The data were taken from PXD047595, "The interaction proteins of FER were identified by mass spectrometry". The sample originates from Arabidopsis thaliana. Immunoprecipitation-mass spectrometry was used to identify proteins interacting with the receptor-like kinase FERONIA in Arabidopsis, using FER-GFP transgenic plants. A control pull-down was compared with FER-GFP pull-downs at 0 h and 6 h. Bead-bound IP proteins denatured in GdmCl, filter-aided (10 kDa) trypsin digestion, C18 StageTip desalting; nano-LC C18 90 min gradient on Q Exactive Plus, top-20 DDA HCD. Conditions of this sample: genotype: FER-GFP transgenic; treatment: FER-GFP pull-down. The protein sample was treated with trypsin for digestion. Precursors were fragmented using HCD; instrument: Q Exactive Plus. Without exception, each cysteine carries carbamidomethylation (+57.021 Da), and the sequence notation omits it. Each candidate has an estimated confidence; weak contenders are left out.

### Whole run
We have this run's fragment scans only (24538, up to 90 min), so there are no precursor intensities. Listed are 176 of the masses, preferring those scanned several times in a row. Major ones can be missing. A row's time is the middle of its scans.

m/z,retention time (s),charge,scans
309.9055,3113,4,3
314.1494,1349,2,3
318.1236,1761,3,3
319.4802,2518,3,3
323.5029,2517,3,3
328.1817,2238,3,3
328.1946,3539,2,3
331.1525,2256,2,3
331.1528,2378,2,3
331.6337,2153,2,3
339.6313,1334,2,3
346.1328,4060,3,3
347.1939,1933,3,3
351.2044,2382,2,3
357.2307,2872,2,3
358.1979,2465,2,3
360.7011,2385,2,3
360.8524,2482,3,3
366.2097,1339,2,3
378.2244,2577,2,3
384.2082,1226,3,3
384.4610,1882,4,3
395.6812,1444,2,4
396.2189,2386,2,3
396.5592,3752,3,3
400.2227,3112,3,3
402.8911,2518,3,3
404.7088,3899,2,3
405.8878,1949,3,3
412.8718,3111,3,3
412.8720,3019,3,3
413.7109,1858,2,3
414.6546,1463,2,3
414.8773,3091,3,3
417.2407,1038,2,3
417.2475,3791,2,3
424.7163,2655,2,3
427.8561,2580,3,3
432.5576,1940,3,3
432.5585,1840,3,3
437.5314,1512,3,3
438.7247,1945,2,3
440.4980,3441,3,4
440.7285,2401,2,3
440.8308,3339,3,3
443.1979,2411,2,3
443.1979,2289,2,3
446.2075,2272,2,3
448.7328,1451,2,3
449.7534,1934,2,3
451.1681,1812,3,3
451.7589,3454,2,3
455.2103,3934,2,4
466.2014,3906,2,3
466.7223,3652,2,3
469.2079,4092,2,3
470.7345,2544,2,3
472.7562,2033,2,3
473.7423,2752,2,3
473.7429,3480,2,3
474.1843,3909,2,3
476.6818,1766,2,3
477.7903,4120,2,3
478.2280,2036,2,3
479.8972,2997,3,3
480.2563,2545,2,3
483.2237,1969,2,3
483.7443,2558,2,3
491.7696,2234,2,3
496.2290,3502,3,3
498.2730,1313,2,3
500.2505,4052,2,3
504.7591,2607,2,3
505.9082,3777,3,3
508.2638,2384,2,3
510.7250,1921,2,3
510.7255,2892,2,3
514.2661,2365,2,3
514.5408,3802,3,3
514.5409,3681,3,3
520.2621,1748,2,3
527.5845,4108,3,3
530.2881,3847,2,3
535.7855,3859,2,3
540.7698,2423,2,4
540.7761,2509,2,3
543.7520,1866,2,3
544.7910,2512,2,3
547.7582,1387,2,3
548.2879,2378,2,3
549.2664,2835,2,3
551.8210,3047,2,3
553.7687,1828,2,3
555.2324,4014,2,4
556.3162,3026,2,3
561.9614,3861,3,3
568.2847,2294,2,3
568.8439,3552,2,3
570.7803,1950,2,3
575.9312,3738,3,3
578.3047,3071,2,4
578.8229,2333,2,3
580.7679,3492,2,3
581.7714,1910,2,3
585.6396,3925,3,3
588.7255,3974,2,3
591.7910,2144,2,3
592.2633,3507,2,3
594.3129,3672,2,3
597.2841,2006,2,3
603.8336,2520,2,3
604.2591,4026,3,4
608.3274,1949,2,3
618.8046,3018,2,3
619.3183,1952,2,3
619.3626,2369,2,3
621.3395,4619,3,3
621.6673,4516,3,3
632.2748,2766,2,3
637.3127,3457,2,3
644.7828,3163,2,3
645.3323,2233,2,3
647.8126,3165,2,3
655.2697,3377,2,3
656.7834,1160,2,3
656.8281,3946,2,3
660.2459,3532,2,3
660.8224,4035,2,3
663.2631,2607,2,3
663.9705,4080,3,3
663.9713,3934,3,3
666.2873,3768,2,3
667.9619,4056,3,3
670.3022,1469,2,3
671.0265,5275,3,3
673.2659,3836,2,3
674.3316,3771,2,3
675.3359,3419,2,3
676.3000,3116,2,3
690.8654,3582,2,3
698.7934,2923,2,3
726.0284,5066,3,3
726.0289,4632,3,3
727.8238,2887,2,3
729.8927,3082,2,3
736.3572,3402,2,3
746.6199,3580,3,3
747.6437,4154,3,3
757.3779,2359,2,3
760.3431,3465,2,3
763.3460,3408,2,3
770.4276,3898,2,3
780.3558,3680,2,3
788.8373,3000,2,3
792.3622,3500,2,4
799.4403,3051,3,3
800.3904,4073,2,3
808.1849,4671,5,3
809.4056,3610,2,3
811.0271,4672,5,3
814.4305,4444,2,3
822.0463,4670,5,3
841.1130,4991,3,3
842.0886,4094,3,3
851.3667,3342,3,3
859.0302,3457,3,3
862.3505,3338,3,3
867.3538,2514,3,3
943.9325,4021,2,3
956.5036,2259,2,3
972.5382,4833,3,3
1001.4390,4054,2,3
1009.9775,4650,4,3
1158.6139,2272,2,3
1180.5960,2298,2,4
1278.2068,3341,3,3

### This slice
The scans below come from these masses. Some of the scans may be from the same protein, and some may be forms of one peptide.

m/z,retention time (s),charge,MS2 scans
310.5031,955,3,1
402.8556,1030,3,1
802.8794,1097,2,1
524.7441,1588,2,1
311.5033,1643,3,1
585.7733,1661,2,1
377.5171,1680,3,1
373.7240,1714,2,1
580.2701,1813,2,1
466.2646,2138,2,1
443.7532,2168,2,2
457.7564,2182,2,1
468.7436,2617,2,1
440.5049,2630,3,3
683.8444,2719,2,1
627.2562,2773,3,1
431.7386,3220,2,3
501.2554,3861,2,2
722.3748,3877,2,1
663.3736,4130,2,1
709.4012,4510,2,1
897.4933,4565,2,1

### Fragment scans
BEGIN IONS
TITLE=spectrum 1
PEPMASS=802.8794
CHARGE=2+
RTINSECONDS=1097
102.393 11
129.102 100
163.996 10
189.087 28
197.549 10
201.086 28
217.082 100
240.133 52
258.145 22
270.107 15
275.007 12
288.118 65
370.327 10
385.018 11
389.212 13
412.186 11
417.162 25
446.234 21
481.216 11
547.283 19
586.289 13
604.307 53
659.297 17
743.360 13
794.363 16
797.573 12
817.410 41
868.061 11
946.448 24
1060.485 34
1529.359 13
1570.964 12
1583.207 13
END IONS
Possible peptides: {"SEAEKNEGGVGTGNQK": 0.99}
Source protein: Small ribosomal subunit protein RACK1x (RACK1C, Q9LV28)
Fragment ions: 129.102 y(1)-H2O+ | 189.087 a(2)+ | 201.086 int. EA | 217.082 b(2)+ | 258.145 y(2)-NH3+ | 270.107 b(3)-H2O+ | 288.118 b(3)+ | 389.212 y(3)+ | 417.162 b(4)+ | 446.234 y(4)+ | 547.283 y(5)+ | 586.289 y(6)-H2O+ | 604.307 y(6)+ | 659.297 b(6)+ | 743.360 y(8)-NH3+ | 794.363 precursor-NH3++ | 817.410 y(9)+ | 946.448 y(10)+ | 1060.485 y(11)+

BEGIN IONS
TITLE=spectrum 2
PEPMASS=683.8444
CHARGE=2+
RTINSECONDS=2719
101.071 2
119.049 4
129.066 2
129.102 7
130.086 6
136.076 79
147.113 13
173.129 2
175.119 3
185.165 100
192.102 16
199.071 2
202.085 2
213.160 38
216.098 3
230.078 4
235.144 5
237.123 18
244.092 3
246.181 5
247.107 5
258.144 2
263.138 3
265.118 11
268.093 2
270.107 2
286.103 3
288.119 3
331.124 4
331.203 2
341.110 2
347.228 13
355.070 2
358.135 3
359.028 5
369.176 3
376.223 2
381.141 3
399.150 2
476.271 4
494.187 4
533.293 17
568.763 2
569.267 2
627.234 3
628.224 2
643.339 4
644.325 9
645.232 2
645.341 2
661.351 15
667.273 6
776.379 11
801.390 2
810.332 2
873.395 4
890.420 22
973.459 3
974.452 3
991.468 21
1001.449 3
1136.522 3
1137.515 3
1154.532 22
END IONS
Possible peptides: {"LVYTNDQGETVK": 0.99}
Source protein: Ferredoxin--NADP reductase, leaf isozyme 2, chloroplastic (LFNR2, Q8W493)
Fragment ions: 101.071 Imm-Q | 129.102 y(1)-H2O+ | 130.086 y(1)-NH3+ | 136.076 Imm-Y | 147.113 y(1)+ | 185.165 a(2)+ | 213.160 b(2)+ | 216.098 int. TN | 230.078 int. ND | 235.144 int. VY-CO | 237.123 int. YT-CO | 244.092 int. DQ | 246.181 y(2)+ | 247.107 int. YT-H2O | 263.138 int. VY | 265.118 int. YT | 270.107 int. GET-H2O | 288.119 int. GET | 331.124 int. TND | 347.228 y(3)+ | 358.135 int. NDQ | 376.223 b(3)+ | 476.271 y(4)+ | 494.187 int. YTND | 533.293 y(5)+ | 568.763 y(10)-H2O++ | 569.267 y(10)-H2O++ iso1 | 643.339 y(6)-H2O+ | 644.325 y(6)-NH3+ | 661.351 y(6)+ | 776.379 y(7)+ | 890.420 y(8)+ | 973.459 y(9)-H2O+ | 991.468 y(9)+ | 1136.522 y(10)-H2O+ | 1137.515 y(10)-H2O+ iso1 | 1154.532 y(10)+

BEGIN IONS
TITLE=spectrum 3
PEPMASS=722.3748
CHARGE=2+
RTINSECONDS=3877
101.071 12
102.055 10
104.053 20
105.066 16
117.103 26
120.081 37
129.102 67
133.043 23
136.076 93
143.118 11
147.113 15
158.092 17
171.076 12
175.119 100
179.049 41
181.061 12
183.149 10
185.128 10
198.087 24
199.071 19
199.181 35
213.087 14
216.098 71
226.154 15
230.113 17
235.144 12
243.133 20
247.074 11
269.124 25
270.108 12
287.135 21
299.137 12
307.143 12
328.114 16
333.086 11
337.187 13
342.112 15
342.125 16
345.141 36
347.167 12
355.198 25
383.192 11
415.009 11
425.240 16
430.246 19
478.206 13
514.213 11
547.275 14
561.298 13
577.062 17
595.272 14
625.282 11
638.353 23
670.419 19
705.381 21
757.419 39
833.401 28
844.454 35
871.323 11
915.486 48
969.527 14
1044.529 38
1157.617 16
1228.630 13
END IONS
Possible peptides: {"QSALEASPVTIGDR": 0.99}
Source protein: Nuclear transport factor 2 (NTF2, Q9FME2)
Fragment ions: 101.071 a(1)+ | 102.055 Imm-E | 158.092 y(1)-NH3+ | 175.119 y(1)+ | 198.087 b(2)-H2O+ | 199.071 b(2)-NH3+ | 216.098 b(2)+ | 269.124 b(3)-H2O+ | 270.108 b(3)-NH3+ | 287.135 b(3)+ | 347.167 y(3)+ | 355.198 int. ASPV | 383.192 b(4)-NH3+ | 561.298 y(5)+ | 757.419 y(7)+ | 844.454 y(8)+ | 915.486 y(9)+ | 1044.529 y(10)+ | 1157.617 y(11)+

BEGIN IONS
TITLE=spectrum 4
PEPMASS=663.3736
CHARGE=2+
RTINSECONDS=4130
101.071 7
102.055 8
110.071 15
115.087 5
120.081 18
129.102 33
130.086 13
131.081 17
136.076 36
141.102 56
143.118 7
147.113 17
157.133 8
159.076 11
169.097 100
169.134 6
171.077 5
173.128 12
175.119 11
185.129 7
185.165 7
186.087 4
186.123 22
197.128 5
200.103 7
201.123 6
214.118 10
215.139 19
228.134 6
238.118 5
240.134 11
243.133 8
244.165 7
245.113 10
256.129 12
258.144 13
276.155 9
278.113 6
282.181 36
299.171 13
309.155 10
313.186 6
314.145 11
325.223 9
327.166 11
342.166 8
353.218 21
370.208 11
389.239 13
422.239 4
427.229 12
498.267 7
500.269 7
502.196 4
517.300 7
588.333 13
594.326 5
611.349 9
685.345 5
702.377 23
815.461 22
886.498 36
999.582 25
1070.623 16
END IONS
Possible peptides: {"SAPALALNAQIEK": 0.99}
Source protein: Photosystem I reaction center subunit III, chloroplastic (PSAF, Q9SHE8)
Fragment ions: 101.071 Imm-Q | 102.055 Imm-E | 129.102 y(1)-H2O+ | 130.086 y(1)-NH3+ | 131.081 a(2)+ | 147.113 y(1)+ | 159.076 b(2)+ | 228.134 a(3)+ | 238.118 b(3)-H2O+ | 240.134 int. APA | 256.129 b(3)+ | 258.144 y(2)-H2O+ | 276.155 y(2)+ | 282.181 int. PAL | 299.171 a(4)+ | 309.155 b(4)-H2O+ | 313.186 int. AQI | 314.145 int. NAQ | 327.166 b(4)+ | 353.218 int. APAL | 370.208 int. ALNA | 389.239 y(3)+ | 422.239 b(5)-H2O+ | 427.229 int. LNAQ | 500.269 y(4)-NH3+ | 517.300 y(4)+ | 588.333 y(5)+ | 611.349 y(12)-NH3++ | 685.345 y(6)-NH3+ | 702.377 y(6)+ | 815.461 y(7)+ | 886.498 y(8)+ | 999.582 y(9)+ | 1070.623 y(10)+

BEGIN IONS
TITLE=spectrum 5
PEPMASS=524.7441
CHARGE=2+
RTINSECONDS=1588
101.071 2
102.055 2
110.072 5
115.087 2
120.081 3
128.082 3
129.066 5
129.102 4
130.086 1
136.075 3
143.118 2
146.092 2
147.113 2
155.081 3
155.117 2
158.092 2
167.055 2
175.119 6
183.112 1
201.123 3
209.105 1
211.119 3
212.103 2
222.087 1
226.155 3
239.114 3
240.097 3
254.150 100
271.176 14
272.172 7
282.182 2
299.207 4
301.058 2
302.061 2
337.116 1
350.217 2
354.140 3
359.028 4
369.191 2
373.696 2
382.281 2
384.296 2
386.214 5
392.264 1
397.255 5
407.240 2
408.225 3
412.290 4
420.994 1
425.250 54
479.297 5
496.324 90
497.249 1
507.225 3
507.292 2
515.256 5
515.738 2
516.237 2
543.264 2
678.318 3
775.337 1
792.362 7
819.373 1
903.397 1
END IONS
Possible peptides: {"QQNYENPR": 0.90}
Source protein: Cytochrome f (petA, P56771)
Fragment ions: 101.071 a(1)+ | 102.055 Imm-E | 136.075 Imm-Y | 158.092 y(1)-NH3+ | 175.119 y(1)+ | 239.114 b(2)-H2O+ | 240.097 b(2)-NH3+ | 272.172 y(2)+ | 354.140 b(3)-NH3+ | 369.191 y(3)-NH3+ | 386.214 y(3)+ | 497.249 y(4)-H2O+ | 515.256 y(4)+ | 515.738 precursor-H2O++ | 516.237 precursor-H2O++ iso1 | 678.318 y(5)+ | 775.337 y(6)-NH3+ | 792.362 y(6)+ | 903.397 y(7)-NH3+

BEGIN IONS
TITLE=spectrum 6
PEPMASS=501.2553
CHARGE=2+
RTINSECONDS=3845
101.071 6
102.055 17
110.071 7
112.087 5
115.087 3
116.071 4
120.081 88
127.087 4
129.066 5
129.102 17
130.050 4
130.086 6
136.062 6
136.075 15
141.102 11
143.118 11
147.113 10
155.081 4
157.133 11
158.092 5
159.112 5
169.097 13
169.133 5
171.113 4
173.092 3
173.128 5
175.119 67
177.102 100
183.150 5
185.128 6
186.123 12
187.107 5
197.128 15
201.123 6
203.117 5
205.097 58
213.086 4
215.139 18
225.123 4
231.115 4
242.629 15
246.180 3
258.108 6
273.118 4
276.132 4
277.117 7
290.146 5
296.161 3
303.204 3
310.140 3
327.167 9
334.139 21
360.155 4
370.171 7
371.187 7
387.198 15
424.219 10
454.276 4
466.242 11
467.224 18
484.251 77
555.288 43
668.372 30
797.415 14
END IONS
Possible peptides: {"GFELAPPDR": 0.99}
Source protein: Cytochrome f (petA, P56771)
Fragment ions: 102.055 Imm-E | 112.087 Imm-R-NH3 | 120.081 Imm-F | 141.102 int. AP-CO | 157.133 int. LA-CO | 158.092 y(1)-NH3+ | 169.097 int. AP | 175.119 y(1)+ | 177.102 a(2)+ | 185.128 int. LA | 205.097 b(2)+ | 213.086 int. PD | 242.629 y(4)++ | 273.118 y(2)-NH3+ | 277.117 int. FE | 290.146 y(2)+ | 310.140 int. PPD | 334.139 b(3)+ | 370.171 y(3)-NH3+ | 387.198 y(3)+ | 466.242 y(4)-H2O+ | 467.224 y(4)-NH3+ | 484.251 y(4)+ | 555.288 y(5)+ | 668.372 y(6)+ | 797.415 y(7)+

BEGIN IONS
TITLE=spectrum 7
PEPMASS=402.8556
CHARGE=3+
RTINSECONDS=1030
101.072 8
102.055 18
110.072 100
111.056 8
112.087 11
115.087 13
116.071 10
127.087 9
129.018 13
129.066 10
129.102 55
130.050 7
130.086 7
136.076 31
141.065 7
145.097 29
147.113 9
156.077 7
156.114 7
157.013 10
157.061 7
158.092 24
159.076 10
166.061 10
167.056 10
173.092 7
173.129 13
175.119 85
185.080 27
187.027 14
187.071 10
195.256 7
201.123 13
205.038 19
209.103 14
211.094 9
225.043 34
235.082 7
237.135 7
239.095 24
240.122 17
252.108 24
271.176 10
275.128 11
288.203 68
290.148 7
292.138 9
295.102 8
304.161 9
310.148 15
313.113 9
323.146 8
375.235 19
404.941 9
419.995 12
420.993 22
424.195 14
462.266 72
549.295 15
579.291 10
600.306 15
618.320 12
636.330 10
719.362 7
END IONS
Possible peptides: {"TAHNM[+15.9949]SSSSLR": 0.99}
Source protein: Vacuolar cation/proton exchanger 1 (CAX1, Q39253) (or a close relative)
Fragment ions: 110.072 Imm-H | 112.087 Imm-R-NH3 | 145.097 a(2)+ | 158.092 y(1)-NH3+ | 173.092 b(2)+ | 173.129 int. SL-CO | 175.119 y(1)+ | 201.123 int. SL | 209.103 int. AH | 252.108 int. HN | 271.176 y(2)-NH3+ | 288.203 y(2)+ | 292.138 b(3)-H2O+ | 310.148 b(3)+ | 323.146 int. AHN | 375.235 y(3)+ | 424.195 b(4)+ | 462.266 y(4)+ | 549.295 y(5)+ | 618.320 y(6)-H2O+ | 636.330 y(6)+

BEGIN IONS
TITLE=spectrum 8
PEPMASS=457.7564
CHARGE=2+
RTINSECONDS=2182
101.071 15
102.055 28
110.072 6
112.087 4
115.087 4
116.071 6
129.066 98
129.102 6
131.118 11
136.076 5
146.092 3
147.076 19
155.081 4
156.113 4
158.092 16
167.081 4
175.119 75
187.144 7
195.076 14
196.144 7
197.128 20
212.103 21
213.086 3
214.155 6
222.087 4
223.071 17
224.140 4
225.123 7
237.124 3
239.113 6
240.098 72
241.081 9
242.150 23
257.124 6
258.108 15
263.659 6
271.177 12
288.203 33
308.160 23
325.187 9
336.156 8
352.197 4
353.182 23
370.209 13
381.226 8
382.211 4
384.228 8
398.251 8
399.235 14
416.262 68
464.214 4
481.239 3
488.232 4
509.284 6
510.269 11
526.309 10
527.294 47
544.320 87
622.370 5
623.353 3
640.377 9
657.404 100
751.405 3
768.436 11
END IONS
Possible peptides: {"QLQEQLR": 0.95}
Source protein: Transcription factor bHLH19 (BHLH19, Q1PF16) (or a close relative)
Fragment ions: 101.071 a(1)+ | 102.055 Imm-E | 112.087 Imm-R-NH3 | 158.092 y(1)-NH3+ | 175.119 y(1)+ | 214.155 a(2)+ | 224.140 b(2)-H2O+ | 225.123 b(2)-NH3+ | 242.150 b(2)+ | 271.177 y(2)-NH3+ | 288.203 y(2)+ | 352.197 b(3)-H2O+ | 353.182 b(3)-NH3+ | 370.209 b(3)+ | 398.251 y(3)-H2O+ | 399.235 y(3)-NH3+ | 416.262 y(3)+ | 481.239 b(4)-H2O+ | 527.294 y(4)-H2O+ | 768.436 y(6)-H2O+

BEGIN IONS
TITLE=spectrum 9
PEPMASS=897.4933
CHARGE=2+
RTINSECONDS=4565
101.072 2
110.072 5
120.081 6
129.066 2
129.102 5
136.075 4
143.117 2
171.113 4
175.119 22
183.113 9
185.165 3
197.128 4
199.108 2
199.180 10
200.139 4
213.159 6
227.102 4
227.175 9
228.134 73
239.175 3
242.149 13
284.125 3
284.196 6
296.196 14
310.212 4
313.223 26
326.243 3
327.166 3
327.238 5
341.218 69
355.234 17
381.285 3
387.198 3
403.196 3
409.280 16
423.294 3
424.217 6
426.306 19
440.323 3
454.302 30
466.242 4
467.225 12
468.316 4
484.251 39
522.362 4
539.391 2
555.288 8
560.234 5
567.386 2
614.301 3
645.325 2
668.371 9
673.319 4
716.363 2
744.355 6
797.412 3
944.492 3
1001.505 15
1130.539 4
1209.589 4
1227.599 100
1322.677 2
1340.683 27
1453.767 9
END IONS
Compared with scan 6, the neutral mass is about 792.48 Da heavier. Recurring here: scan 6's y(1)+, y(3)+, y(4)+, y(5)+, y(6)+ and y(7)+.
Possible peptides: {"GAVLILPEGFELAPPDR": 0.99}
Source protein: Cytochrome f (petA, P56771)
Fragment ions: 101.072 a(2)+ | 120.081 Imm-F | 129.066 b(2)+ | 143.117 int. AV-CO | 171.113 int. AV | 175.119 y(1)+ | 185.165 int. VL-CO | 199.108 int. PE-CO | 199.180 int. LI-CO | 200.139 a(3)+ | 213.159 int. VL | 227.102 int. PE | 227.175 int. LI | 228.134 b(3)+ | 284.125 int. PEG | 284.196 int. AVL | 313.223 a(4)+ | 326.243 int. VLI | 341.218 b(4)+ | 387.198 y(3)+ | 426.306 a(5)+ | 454.302 b(5)+ | 466.242 y(4)-H2O+ | 467.225 y(4)-NH3+ | 484.251 y(4)+ | 539.391 a(6)+ | 555.288 y(5)+ | 560.234 int. PEGFE | 567.386 b(6)+ | 614.301 y(11)++ | 668.371 y(6)+ | 673.319 int. PEGFEL | 797.412 y(7)+ | 1001.505 y(9)+ | 1130.539 y(10)+ | 1209.589 y(11)-H2O+ | 1227.599 y(11)+ | 1322.677 y(12)-H2O+ | 1340.683 y(12)+ | 1453.767 y(13)+

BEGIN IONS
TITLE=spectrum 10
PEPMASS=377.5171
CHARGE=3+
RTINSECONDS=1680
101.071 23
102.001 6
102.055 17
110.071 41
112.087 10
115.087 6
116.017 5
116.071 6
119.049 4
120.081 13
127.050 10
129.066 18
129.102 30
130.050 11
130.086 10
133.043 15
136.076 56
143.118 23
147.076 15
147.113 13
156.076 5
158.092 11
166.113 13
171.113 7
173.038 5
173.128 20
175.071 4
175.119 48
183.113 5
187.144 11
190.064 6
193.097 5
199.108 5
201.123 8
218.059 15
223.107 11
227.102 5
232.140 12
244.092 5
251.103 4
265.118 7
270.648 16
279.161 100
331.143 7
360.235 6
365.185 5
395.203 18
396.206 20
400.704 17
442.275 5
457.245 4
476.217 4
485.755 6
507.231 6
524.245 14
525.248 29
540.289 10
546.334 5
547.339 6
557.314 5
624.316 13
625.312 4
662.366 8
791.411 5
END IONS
Possible peptides: {"CGIAGDPERR": 0.99}
Source protein: Phospholipase D delta (PLDDELTA, Q9C5Y0)
Fragment ions: 102.055 Imm-E | 112.087 Imm-R-NH3 | 133.043 a(1)+ | 158.092 y(1)-NH3+ | 166.113 y(2)++ | 175.119 y(1)+ | 190.064 a(2)+ | 218.059 b(2)+ | 244.092 int. AGD | 270.648 y(4)-NH3++ | 279.161 y(4)++ | 331.143 b(3)+ | 365.185 y(6)++ | 400.704 y(7)++ | 457.245 y(8)++ | 485.755 y(9)++ | 540.289 y(4)-NH3+ | 557.314 y(4)+

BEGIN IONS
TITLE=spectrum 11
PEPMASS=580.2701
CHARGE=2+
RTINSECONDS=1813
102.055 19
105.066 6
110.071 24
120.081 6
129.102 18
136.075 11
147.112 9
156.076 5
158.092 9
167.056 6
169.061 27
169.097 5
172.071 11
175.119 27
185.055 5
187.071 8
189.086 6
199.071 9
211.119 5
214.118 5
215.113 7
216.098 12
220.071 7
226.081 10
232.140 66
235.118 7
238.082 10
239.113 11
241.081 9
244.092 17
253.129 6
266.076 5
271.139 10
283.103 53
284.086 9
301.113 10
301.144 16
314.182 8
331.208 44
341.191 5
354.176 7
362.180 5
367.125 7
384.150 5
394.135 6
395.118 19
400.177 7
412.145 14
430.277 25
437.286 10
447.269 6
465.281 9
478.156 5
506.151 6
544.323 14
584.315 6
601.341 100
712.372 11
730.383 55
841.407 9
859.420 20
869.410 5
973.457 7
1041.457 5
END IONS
Possible peptides: {"EGNEEGNVVGR": 0.99}
Source protein: Thioredoxin-like protein HCF164, chloroplastic (HCF164, O23166)
Fragment ions: 102.055 a(1)+ | 158.092 y(1)-NH3+ | 169.061 b(2)-H2O+ | 172.071 int. GN | 175.119 y(1)+ | 187.071 b(2)+ | 214.118 int. NV | 215.113 y(2)-NH3+ | 216.098 int. NE-CO | 226.081 int. NE-H2O | 232.140 y(2)+ | 244.092 int. NE | 271.139 int. GNV | 283.103 b(3)-H2O+ | 284.086 b(3)-NH3+ | 301.113 b(3)+ | 314.182 y(3)-NH3+ | 331.208 y(3)+ | 412.145 b(4)-H2O+ | 430.277 y(4)+ | 544.323 y(5)+ | 584.315 y(6)-NH3+ | 601.341 y(6)+ | 712.372 y(7)-H2O+ | 730.383 y(7)+ | 841.407 y(8)-H2O+ | 859.420 y(8)+

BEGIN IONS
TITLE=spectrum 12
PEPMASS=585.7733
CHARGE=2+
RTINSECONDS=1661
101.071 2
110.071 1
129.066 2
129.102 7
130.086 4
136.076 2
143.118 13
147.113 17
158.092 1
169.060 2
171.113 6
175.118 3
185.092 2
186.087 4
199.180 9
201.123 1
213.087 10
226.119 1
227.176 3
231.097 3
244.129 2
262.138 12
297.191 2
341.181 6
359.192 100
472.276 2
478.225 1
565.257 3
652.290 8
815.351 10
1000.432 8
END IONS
Possible peptides: {"AVGQYSSSESR": 0.99}
Source protein: Thioredoxin-like protein HCF164, chloroplastic (HCF164, O23166)
Fragment ions: 101.071 Imm-Q | 136.076 Imm-Y | 143.118 a(2)+ | 158.092 y(1)-NH3+ | 171.113 b(2)+ | 175.118 y(1)+ | 478.225 y(4)+ | 565.257 y(5)+ | 652.290 y(6)+ | 815.351 y(7)+ | 1000.432 y(9)+

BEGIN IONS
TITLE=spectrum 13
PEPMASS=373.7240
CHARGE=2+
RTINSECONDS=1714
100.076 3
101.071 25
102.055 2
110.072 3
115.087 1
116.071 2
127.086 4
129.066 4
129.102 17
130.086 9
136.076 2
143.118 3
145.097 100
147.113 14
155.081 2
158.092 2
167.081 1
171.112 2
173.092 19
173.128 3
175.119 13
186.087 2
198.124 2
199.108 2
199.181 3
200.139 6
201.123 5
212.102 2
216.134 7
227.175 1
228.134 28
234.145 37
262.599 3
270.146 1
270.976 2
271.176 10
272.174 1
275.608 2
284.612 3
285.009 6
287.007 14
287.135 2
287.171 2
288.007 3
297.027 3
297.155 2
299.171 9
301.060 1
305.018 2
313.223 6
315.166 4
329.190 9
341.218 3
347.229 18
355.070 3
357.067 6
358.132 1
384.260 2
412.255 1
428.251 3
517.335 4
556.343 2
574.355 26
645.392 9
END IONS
Possible peptides: {"TAGGIISK": 0.99}
Source protein: Cytochrome f (petA, P56771)
Fragment ions: 101.071 int. AG-CO | 129.066 int. AG | 129.102 y(1)-H2O+ | 130.086 y(1)-NH3+ | 143.118 int. GI-CO | 145.097 a(2)+ | 147.113 y(1)+ | 155.081 b(2)-H2O+ | 171.112 int. GI | 173.092 b(2)+ | 173.128 int. IS-CO | 186.087 int. AGG | 199.181 int. II-CO | 201.123 int. IS | 212.102 b(3)-H2O+ | 216.134 y(2)-H2O+ | 227.175 int. II | 228.134 int. GGI | 234.145 y(2)+ | 287.135 b(4)+ | 299.171 int. AGGI | 341.218 int. GGII | 347.229 y(3)+ | 517.335 y(5)+ | 556.343 y(6)-H2O+ | 574.355 y(6)+ | 645.392 y(7)+

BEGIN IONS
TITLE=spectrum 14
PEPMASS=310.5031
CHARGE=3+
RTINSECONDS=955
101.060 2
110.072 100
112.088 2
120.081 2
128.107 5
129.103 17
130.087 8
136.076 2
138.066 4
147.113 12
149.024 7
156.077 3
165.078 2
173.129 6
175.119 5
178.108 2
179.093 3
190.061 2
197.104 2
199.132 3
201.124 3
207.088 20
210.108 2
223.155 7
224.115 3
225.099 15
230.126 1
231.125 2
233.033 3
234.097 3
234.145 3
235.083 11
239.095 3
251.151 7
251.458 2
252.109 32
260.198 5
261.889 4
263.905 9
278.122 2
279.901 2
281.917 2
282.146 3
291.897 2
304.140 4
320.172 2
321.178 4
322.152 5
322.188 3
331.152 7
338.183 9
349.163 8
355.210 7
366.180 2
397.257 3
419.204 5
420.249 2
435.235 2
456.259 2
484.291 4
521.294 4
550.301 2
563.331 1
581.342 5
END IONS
Possible peptides: {"HNPPSHLK": 0.99}
Source protein: Clathrin light chain 2 (CLC2, O04209)
Fragment ions: 110.072 Imm-H | 129.103 y(1)-H2O+ | 130.087 y(1)-NH3+ | 147.113 y(1)+ | 197.104 int. SH-CO | 199.132 y(3)++ | 207.088 int. SH-H2O | 223.155 int. HL-CO | 224.115 a(2)+ | 225.099 int. SH | 234.097 b(2)-H2O+ | 235.083 b(2)-NH3+ | 251.151 int. HL | 252.109 b(2)+ | 260.198 y(2)+ | 282.146 int. PPS | 304.140 int. PSH-H2O | 320.172 int. SHL-H2O | 322.152 int. PSH | 331.152 b(3)-H2O+ | 338.183 int. SHL | 349.163 b(3)+ | 397.257 y(3)+ | 419.204 int. PPSH | 435.235 int. PSHL | 484.291 y(4)+ | 563.331 y(5)-H2O+ | 581.342 y(5)+

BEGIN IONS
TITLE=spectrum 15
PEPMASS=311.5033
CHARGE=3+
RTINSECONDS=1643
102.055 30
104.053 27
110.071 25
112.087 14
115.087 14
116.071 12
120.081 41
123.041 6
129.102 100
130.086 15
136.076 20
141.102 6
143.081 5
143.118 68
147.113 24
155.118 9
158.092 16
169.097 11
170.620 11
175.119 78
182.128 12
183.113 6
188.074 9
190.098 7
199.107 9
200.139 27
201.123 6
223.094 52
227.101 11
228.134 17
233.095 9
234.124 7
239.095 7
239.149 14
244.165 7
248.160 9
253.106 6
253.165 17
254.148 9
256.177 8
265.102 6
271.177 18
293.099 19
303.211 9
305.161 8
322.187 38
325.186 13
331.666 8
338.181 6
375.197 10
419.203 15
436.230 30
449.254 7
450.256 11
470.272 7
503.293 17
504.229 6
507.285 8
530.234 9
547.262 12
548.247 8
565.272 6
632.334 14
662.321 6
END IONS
Possible peptides: {"AKAPENFR": 0.98}
Source protein: Ferredoxin--NADP reductase, leaf isozyme 2, chloroplastic (LFNR2, Q8W493)
Fragment ions: 102.055 Imm-E | 112.087 Imm-R-NH3 | 120.081 Imm-F | 158.092 y(1)-NH3+ | 175.119 y(1)+ | 182.128 b(2)-H2O+ | 183.113 b(2)-NH3+ | 200.139 b(2)+ | 253.165 b(3)-H2O+ | 254.148 b(3)-NH3+ | 271.177 b(3)+ | 305.161 y(2)-NH3+ | 322.187 y(2)+ | 331.666 y(5)++ | 419.203 y(3)-NH3+ | 436.230 y(3)+ | 547.262 y(4)-H2O+ | 548.247 y(4)-NH3+ | 565.272 y(4)+ | 662.321 y(5)+

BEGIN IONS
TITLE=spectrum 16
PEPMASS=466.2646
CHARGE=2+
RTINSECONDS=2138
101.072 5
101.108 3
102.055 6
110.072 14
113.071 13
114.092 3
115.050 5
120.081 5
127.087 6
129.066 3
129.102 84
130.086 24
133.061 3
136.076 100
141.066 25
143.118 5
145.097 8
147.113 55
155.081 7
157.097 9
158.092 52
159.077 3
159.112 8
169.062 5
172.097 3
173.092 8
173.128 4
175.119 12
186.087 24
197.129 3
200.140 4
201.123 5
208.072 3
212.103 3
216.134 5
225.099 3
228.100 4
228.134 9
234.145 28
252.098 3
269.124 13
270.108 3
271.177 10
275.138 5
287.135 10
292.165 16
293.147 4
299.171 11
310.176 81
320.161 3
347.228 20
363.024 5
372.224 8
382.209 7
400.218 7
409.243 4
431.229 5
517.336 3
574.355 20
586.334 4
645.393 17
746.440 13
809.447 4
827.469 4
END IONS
Compared with scan 13, the neutral mass is about 185.08 Da heavier. Recurring here: that scan's y(1)+, y(2)+, y(3)+, y(5)+, y(6)+ and y(7)+.
Possible peptides: {"NATAGGIISK": 0.99}
Source protein: Cytochrome f (petA, P56771)
Fragment ions: 101.108 Imm-K | 129.102 y(1)-H2O+ | 130.086 y(1)-NH3+ | 147.113 y(1)+ | 158.092 a(2)+ | 169.062 b(2)-NH3+ | 186.087 b(2)+ | 216.134 y(2)-H2O+ | 228.134 int. GGI | 234.145 y(2)+ | 269.124 b(3)-H2O+ | 270.108 b(3)-NH3+ | 287.135 b(3)+ | 299.171 int. AGGI | 347.228 y(3)+ | 409.243 y(9)++ | 517.336 y(5)+ | 574.355 y(6)+ | 645.393 y(7)+ | 746.440 y(8)+

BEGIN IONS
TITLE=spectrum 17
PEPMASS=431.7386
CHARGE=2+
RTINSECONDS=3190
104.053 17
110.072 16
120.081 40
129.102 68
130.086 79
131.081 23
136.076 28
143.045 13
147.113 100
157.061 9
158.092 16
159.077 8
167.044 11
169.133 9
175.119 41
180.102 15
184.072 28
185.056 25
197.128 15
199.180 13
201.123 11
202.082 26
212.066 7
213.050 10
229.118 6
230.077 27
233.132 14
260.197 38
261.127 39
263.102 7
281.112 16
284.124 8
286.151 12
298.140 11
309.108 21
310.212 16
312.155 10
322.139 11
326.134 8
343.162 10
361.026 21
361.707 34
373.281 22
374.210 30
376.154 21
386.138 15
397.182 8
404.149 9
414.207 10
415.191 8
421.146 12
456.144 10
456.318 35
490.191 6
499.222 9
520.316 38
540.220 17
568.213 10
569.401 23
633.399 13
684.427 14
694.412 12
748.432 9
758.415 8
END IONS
Possible peptides: {"NDLM[+15.9949]ILK": 0.70}
Source protein: Trypsin (P00761, Sus scrofa), a common contaminant, if the peptide is right
Fragment ions: 104.053 Imm-M | 129.102 y(1)-H2O+ | 130.086 y(1)-NH3+ | 147.113 y(1)+ | 202.082 a(2)+ | 212.066 b(2)-H2O+ | 213.050 b(2)-NH3+ | 230.077 b(2)+ | 260.197 y(2)+ | 326.134 b(3)-NH3+ | 343.162 b(3)+ | 373.281 y(3)+ | 374.210 int. LM[+15.9949]I | 376.154 int. DLM[+15.9949] | 456.318 y(4)-CH4SO+ | 490.191 b(4)+ | 520.316 y(4)+ | 569.401 y(5)-CH4SO+ | 633.399 y(5)+ | 684.427 y(6)-CH4SO+ | 748.432 y(6)+

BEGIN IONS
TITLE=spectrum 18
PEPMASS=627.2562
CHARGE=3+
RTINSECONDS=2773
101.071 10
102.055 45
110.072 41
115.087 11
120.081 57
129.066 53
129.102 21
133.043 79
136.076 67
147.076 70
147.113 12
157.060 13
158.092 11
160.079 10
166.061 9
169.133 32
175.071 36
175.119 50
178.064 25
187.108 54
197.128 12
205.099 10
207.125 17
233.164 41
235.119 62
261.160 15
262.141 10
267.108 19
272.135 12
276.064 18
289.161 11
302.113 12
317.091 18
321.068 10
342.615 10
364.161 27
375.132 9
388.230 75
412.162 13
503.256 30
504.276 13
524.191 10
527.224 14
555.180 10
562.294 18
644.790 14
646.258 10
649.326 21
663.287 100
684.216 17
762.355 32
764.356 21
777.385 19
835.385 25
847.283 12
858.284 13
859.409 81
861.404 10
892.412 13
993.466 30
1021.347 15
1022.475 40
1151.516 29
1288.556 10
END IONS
Possible peptides: {"SSCCPHEYPVCDVNR": 0.99}
Source protein: Probable cysteine protease RD21B (RD21B, Q9FMH8)
Fragment ions: 102.055 Imm-E | 110.072 Imm-H | 133.043 Imm-C(cam) | 136.076 Imm-Y | 147.076 a(2)+ | 157.060 b(2)-H2O+ | 158.092 y(1)-NH3+ | 169.133 int. PV-CO | 175.071 b(2)+ | 175.119 y(1)+ | 197.128 int. PV | 207.125 int. PH-CO | 235.119 int. PH | 267.108 int. HE | 272.135 y(2)-NH3+ | 276.064 int. CD | 289.161 y(2)+ | 317.091 b(3)-H2O+ | 321.068 int. CC | 364.161 int. PHE | 375.132 int. VCD | 388.230 y(3)+ | 503.256 y(4)+ | 524.191 int. CPHE | 527.224 int. PHEY | 555.180 int. CCPH | 644.790 y(10)++ | 646.258 y(5)-NH3+ | 663.287 y(5)+ | 762.355 y(6)+ | 858.284 b(7)+ | 859.409 y(7)+ | 1021.347 b(8)+ | 1022.475 y(8)+ | 1151.516 y(9)+

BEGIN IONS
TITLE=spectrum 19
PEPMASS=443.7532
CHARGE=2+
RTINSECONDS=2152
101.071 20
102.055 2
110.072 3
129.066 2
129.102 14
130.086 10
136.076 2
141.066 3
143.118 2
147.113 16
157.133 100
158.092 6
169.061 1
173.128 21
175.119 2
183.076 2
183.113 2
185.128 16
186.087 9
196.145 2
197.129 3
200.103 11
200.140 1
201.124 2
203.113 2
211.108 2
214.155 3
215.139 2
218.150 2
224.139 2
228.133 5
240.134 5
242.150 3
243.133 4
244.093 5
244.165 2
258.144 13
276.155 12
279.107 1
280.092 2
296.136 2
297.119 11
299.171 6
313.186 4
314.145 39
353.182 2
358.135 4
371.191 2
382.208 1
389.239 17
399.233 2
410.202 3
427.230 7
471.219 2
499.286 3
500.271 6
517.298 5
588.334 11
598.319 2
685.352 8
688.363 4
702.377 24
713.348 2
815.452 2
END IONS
Compared with scan 4, the neutral mass is about 439.24 Da lighter. Recurring here: scan 4's y(1)+, y(2)+, y(3)+, y(4)+, y(5)+ and y(6)+.
Possible peptides: {"ALNAQIEK": 0.99}
Source protein: Photosystem I reaction center subunit III, chloroplastic (PSAF, Q9SHE8)
Fragment ions: 101.071 Imm-Q | 102.055 Imm-E | 129.102 y(1)-H2O+ | 130.086 y(1)-NH3+ | 147.113 y(1)+ | 157.133 a(2)+ | 158.092 int. NA-CO | 185.128 b(2)+ | 186.087 int. NA | 200.103 int. AQ | 200.140 int. LN-CO | 214.155 int. QI-CO | 215.139 int. IE-CO | 228.133 int. LN | 242.150 int. QI | 243.133 int. IE | 258.144 y(2)-H2O+ | 276.155 y(2)+ | 299.171 b(3)+ | 313.186 int. AQI | 314.145 int. NAQ | 353.182 b(4)-NH3+ | 371.191 int. QIE | 389.239 y(3)+ | 399.233 y(7)-H2O++ | 427.230 int. LNAQ | 499.286 y(4)-H2O+ | 500.271 y(4)-NH3+ | 517.298 y(4)+ | 588.334 y(5)+ | 685.352 y(6)-NH3+ | 702.377 y(6)+

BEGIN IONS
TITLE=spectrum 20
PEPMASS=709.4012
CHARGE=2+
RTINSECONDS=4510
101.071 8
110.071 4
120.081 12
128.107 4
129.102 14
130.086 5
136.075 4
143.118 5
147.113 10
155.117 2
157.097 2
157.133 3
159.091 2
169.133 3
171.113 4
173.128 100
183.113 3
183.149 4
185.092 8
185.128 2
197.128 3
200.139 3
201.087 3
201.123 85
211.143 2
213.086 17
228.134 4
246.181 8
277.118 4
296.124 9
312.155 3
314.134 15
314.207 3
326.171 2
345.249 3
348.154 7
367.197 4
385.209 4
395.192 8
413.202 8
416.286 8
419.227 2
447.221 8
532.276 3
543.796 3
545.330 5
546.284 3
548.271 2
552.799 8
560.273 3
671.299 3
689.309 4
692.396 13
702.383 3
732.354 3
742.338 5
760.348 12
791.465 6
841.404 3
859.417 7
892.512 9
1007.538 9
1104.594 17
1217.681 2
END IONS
Possible peptides: {"TVLPDTVFEAVVK": 0.99}
Source protein: Cytochrome f (petA, P56771)
Fragment ions: 120.081 Imm-F | 129.102 y(1)-H2O+ | 130.086 y(1)-NH3+ | 143.118 int. AV-CO | 147.113 y(1)+ | 171.113 int. AV | 173.128 a(2)+ | 183.113 b(2)-H2O+ | 183.149 int. LP-CO | 185.092 int. PD-CO | 201.087 int. EA | 201.123 b(2)+ | 211.143 int. LP | 213.086 int. PD | 246.181 y(2)+ | 277.118 int. FE | 296.124 int. PDT-H2O | 314.134 int. PDT | 314.207 b(3)+ | 326.171 int. LPD | 345.249 y(3)+ | 348.154 int. FEA | 413.202 int. PDTV | 416.286 y(4)+ | 447.221 int. VFEA | 543.796 y(10)-H2O++ | 545.330 y(5)+ | 552.799 y(10)++ | 560.273 int. PDTVF | 689.309 int. PDTVFE | 692.396 y(6)+ | 791.465 y(7)+ | 892.512 y(8)+ | 1007.538 y(9)+ | 1104.594 y(10)+ | 1217.681 y(11)+

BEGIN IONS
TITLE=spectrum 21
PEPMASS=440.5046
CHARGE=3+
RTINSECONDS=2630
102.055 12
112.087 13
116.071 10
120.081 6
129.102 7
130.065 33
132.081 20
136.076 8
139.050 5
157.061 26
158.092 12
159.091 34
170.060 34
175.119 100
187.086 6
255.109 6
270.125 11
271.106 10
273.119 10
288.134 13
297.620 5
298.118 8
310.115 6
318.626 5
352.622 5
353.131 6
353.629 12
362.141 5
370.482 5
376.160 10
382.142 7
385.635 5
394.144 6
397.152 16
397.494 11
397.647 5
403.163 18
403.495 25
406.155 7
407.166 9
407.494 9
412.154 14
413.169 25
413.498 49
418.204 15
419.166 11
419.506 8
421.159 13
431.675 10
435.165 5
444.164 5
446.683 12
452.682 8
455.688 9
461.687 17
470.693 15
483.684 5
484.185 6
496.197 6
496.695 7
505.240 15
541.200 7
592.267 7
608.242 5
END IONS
Possible peptides: unknown

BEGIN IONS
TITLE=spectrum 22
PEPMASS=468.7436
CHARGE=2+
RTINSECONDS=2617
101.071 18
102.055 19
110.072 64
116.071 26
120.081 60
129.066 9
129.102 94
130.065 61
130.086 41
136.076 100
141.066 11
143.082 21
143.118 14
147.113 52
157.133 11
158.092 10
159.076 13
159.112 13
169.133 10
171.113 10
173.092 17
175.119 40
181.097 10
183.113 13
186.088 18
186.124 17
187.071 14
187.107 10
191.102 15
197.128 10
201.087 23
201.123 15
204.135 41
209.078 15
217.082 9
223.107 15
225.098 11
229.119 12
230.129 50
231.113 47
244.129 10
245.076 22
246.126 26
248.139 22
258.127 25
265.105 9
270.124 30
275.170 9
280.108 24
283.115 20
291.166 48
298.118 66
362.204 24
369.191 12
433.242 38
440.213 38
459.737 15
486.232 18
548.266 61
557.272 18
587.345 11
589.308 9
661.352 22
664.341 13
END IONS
Possible peptides: {"QFIDAASGK": 0.99}
Source protein: Aldehyde dehydrogenase family 2 member C4 (ALDH2C4, Q56YU0)
Fragment ions: 101.071 a(1)+ | 120.081 Imm-F | 129.102 y(1)-H2O+ | 130.086 y(1)-NH3+ | 147.113 y(1)+ | 173.092 y(4)-NH3++ | 186.124 y(2)-H2O+ | 187.107 y(2)-NH3+ | 204.135 y(2)+ | 248.139 a(2)+ | 258.127 b(2)-H2O+ | 291.166 y(3)+ | 362.204 y(4)+ | 433.242 y(5)+ | 459.737 precursor-H2O++ | 486.232 b(4)-H2O+ | 548.266 y(6)+ | 557.272 b(5)-H2O+ | 661.352 y(7)+

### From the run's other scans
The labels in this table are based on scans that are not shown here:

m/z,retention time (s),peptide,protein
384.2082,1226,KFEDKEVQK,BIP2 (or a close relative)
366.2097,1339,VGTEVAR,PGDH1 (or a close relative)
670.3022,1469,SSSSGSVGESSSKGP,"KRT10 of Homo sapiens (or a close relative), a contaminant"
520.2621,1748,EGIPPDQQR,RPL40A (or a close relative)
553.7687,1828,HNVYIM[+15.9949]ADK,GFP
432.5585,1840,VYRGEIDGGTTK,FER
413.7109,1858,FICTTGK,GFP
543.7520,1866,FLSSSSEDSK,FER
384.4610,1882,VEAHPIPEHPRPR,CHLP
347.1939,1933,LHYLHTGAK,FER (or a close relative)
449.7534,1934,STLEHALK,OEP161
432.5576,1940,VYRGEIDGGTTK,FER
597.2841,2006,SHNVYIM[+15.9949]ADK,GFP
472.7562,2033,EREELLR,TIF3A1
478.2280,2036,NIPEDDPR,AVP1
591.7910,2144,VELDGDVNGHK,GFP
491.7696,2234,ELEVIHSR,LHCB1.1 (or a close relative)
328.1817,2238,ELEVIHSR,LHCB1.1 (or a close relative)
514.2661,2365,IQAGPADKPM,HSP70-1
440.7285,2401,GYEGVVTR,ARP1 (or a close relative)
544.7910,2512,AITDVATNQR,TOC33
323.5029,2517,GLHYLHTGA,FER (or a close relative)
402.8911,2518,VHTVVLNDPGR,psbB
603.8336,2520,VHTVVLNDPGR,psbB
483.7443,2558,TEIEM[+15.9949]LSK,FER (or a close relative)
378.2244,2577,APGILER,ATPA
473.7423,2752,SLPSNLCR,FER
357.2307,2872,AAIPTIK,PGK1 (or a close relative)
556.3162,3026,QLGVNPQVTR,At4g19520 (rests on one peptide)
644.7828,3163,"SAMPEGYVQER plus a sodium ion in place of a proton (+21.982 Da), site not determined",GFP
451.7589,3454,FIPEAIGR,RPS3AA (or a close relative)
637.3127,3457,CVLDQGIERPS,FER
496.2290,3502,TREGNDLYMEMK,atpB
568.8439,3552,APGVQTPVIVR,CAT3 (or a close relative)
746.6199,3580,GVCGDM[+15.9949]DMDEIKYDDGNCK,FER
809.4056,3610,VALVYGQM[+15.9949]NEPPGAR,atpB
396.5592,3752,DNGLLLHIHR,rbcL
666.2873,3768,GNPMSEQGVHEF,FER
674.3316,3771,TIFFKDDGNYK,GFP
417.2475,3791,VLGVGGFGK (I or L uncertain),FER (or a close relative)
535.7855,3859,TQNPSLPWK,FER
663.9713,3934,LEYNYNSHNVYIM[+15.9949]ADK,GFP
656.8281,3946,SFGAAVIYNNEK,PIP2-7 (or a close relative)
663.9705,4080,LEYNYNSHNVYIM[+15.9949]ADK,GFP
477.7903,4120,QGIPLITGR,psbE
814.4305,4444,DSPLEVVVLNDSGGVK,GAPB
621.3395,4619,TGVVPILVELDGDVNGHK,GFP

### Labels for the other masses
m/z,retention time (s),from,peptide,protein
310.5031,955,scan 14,HNPPSHLK,CLC2
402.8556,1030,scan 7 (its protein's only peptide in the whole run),TAHNM[+15.9949]SSSSLR,CAX1 (or a close relative) (rests on one peptide)
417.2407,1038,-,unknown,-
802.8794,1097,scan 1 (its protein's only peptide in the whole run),SEAEKNEGGVGTGNQK,RACK1C (rests on one peptide)
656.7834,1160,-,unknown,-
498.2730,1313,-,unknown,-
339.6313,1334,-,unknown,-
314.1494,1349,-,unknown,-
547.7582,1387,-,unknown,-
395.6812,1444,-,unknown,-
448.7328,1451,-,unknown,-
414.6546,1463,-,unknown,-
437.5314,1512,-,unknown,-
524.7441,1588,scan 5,QQNYENPR,petA
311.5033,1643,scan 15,AKAPENFR,LFNR2
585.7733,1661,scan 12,AVGQYSSSESR,HCF164
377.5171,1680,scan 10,CGIAGDPERR,PLDDELTA
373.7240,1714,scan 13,TAGGIISK,petA
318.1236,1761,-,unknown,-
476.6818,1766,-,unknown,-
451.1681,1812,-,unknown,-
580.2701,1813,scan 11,EGNEEGNVVGR,HCF164
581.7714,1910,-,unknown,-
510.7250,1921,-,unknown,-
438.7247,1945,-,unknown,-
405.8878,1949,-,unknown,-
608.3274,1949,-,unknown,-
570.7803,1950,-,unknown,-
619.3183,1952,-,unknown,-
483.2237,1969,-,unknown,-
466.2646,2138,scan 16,NATAGGIISK,petA
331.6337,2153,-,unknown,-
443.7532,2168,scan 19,ALNAQIEK,PSAF
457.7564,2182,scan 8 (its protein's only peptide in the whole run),QLQEQLR,BHLH19 (or a close relative) (rests on one peptide)
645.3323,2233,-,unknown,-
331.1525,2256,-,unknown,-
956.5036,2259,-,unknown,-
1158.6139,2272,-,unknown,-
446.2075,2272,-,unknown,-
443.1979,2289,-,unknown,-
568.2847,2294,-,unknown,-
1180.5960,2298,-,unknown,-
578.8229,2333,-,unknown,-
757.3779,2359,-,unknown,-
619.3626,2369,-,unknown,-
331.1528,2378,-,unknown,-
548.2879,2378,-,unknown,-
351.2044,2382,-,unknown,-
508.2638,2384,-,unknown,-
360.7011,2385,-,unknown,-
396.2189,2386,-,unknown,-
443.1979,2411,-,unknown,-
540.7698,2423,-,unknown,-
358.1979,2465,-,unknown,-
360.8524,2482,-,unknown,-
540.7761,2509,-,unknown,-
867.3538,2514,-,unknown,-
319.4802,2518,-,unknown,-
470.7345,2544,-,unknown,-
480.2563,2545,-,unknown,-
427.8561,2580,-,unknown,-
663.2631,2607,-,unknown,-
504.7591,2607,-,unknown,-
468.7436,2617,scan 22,QFIDAASGK,ALDH2C4
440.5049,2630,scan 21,unknown,-
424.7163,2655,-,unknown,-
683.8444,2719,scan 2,LVYTNDQGETVK,LFNR2
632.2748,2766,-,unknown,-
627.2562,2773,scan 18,SSCCPHEYPVCDVNR,RD21B
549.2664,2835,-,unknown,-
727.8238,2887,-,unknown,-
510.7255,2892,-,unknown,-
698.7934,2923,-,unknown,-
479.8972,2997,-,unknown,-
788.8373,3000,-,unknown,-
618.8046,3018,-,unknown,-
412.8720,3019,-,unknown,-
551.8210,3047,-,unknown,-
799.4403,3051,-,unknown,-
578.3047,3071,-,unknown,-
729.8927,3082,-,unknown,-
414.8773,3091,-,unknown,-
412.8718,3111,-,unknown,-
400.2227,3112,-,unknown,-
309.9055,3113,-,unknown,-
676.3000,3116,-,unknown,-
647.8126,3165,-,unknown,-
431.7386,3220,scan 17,NDLM[+15.9949]ILK (uncertain),"Trypsin (P00761) of Sus scrofa, a contaminant, if the peptide is right"
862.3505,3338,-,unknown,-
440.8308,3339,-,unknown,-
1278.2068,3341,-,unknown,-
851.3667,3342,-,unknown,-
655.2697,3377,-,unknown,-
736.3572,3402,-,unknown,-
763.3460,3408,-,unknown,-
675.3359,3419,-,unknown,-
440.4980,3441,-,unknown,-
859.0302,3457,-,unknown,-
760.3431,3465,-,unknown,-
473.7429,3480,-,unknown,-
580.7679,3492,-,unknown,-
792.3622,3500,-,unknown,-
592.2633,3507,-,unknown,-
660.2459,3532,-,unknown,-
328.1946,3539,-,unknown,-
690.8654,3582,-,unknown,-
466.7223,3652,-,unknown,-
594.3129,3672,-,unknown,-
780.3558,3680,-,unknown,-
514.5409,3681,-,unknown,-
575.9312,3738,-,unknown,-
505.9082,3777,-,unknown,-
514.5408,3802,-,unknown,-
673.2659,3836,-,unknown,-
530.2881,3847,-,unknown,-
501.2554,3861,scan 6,GFELAPPDR,petA
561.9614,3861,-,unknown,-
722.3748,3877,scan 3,QSALEASPVTIGDR,NTF2
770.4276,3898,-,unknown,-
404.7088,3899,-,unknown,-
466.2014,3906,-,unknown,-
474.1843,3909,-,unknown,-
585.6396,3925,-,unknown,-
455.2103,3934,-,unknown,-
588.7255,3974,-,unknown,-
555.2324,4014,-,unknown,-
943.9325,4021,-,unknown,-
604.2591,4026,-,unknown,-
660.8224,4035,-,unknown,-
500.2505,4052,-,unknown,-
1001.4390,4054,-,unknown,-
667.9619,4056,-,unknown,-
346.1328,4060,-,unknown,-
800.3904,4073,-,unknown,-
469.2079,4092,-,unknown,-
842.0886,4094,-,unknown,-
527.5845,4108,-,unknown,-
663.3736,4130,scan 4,SAPALALNAQIEK,PSAF
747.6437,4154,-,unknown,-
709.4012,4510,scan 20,TVLPDTVFEAVVK,petA
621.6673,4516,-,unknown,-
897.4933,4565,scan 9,GAVLILPEGFELAPPDR,petA
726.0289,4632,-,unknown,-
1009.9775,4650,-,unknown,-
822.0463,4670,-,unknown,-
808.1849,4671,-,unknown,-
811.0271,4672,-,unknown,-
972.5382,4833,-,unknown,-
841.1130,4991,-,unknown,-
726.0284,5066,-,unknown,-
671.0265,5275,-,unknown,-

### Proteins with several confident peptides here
- Scans 2 and 15: 2 peptides of Ferredoxin--NADP reductase, leaf isozyme 2, chloroplastic (LFNR2, Q8W493). These scans cover residues 173-184 and 276-283 of its 369 residues.
- Scans 4 and 19: 2 peptides of Photosystem I reaction center subunit III, chloroplastic (PSAF, Q9SHE8). These scans cover residues 103-115 of its 221 residues.
- Scans 5, 6, 9, 13, 16 and 20: 6 peptides of Cytochrome f (petA, P56771). These scans cover residues 41-48, 73-85, 107-123 and 207-216 of its 320 residues.
- Scans 11 and 12: 2 peptides of Thioredoxin-like protein HCF164, chloroplastic (HCF164, O23166). These scans cover residues 204-214 and 239-249 of its 261 residues.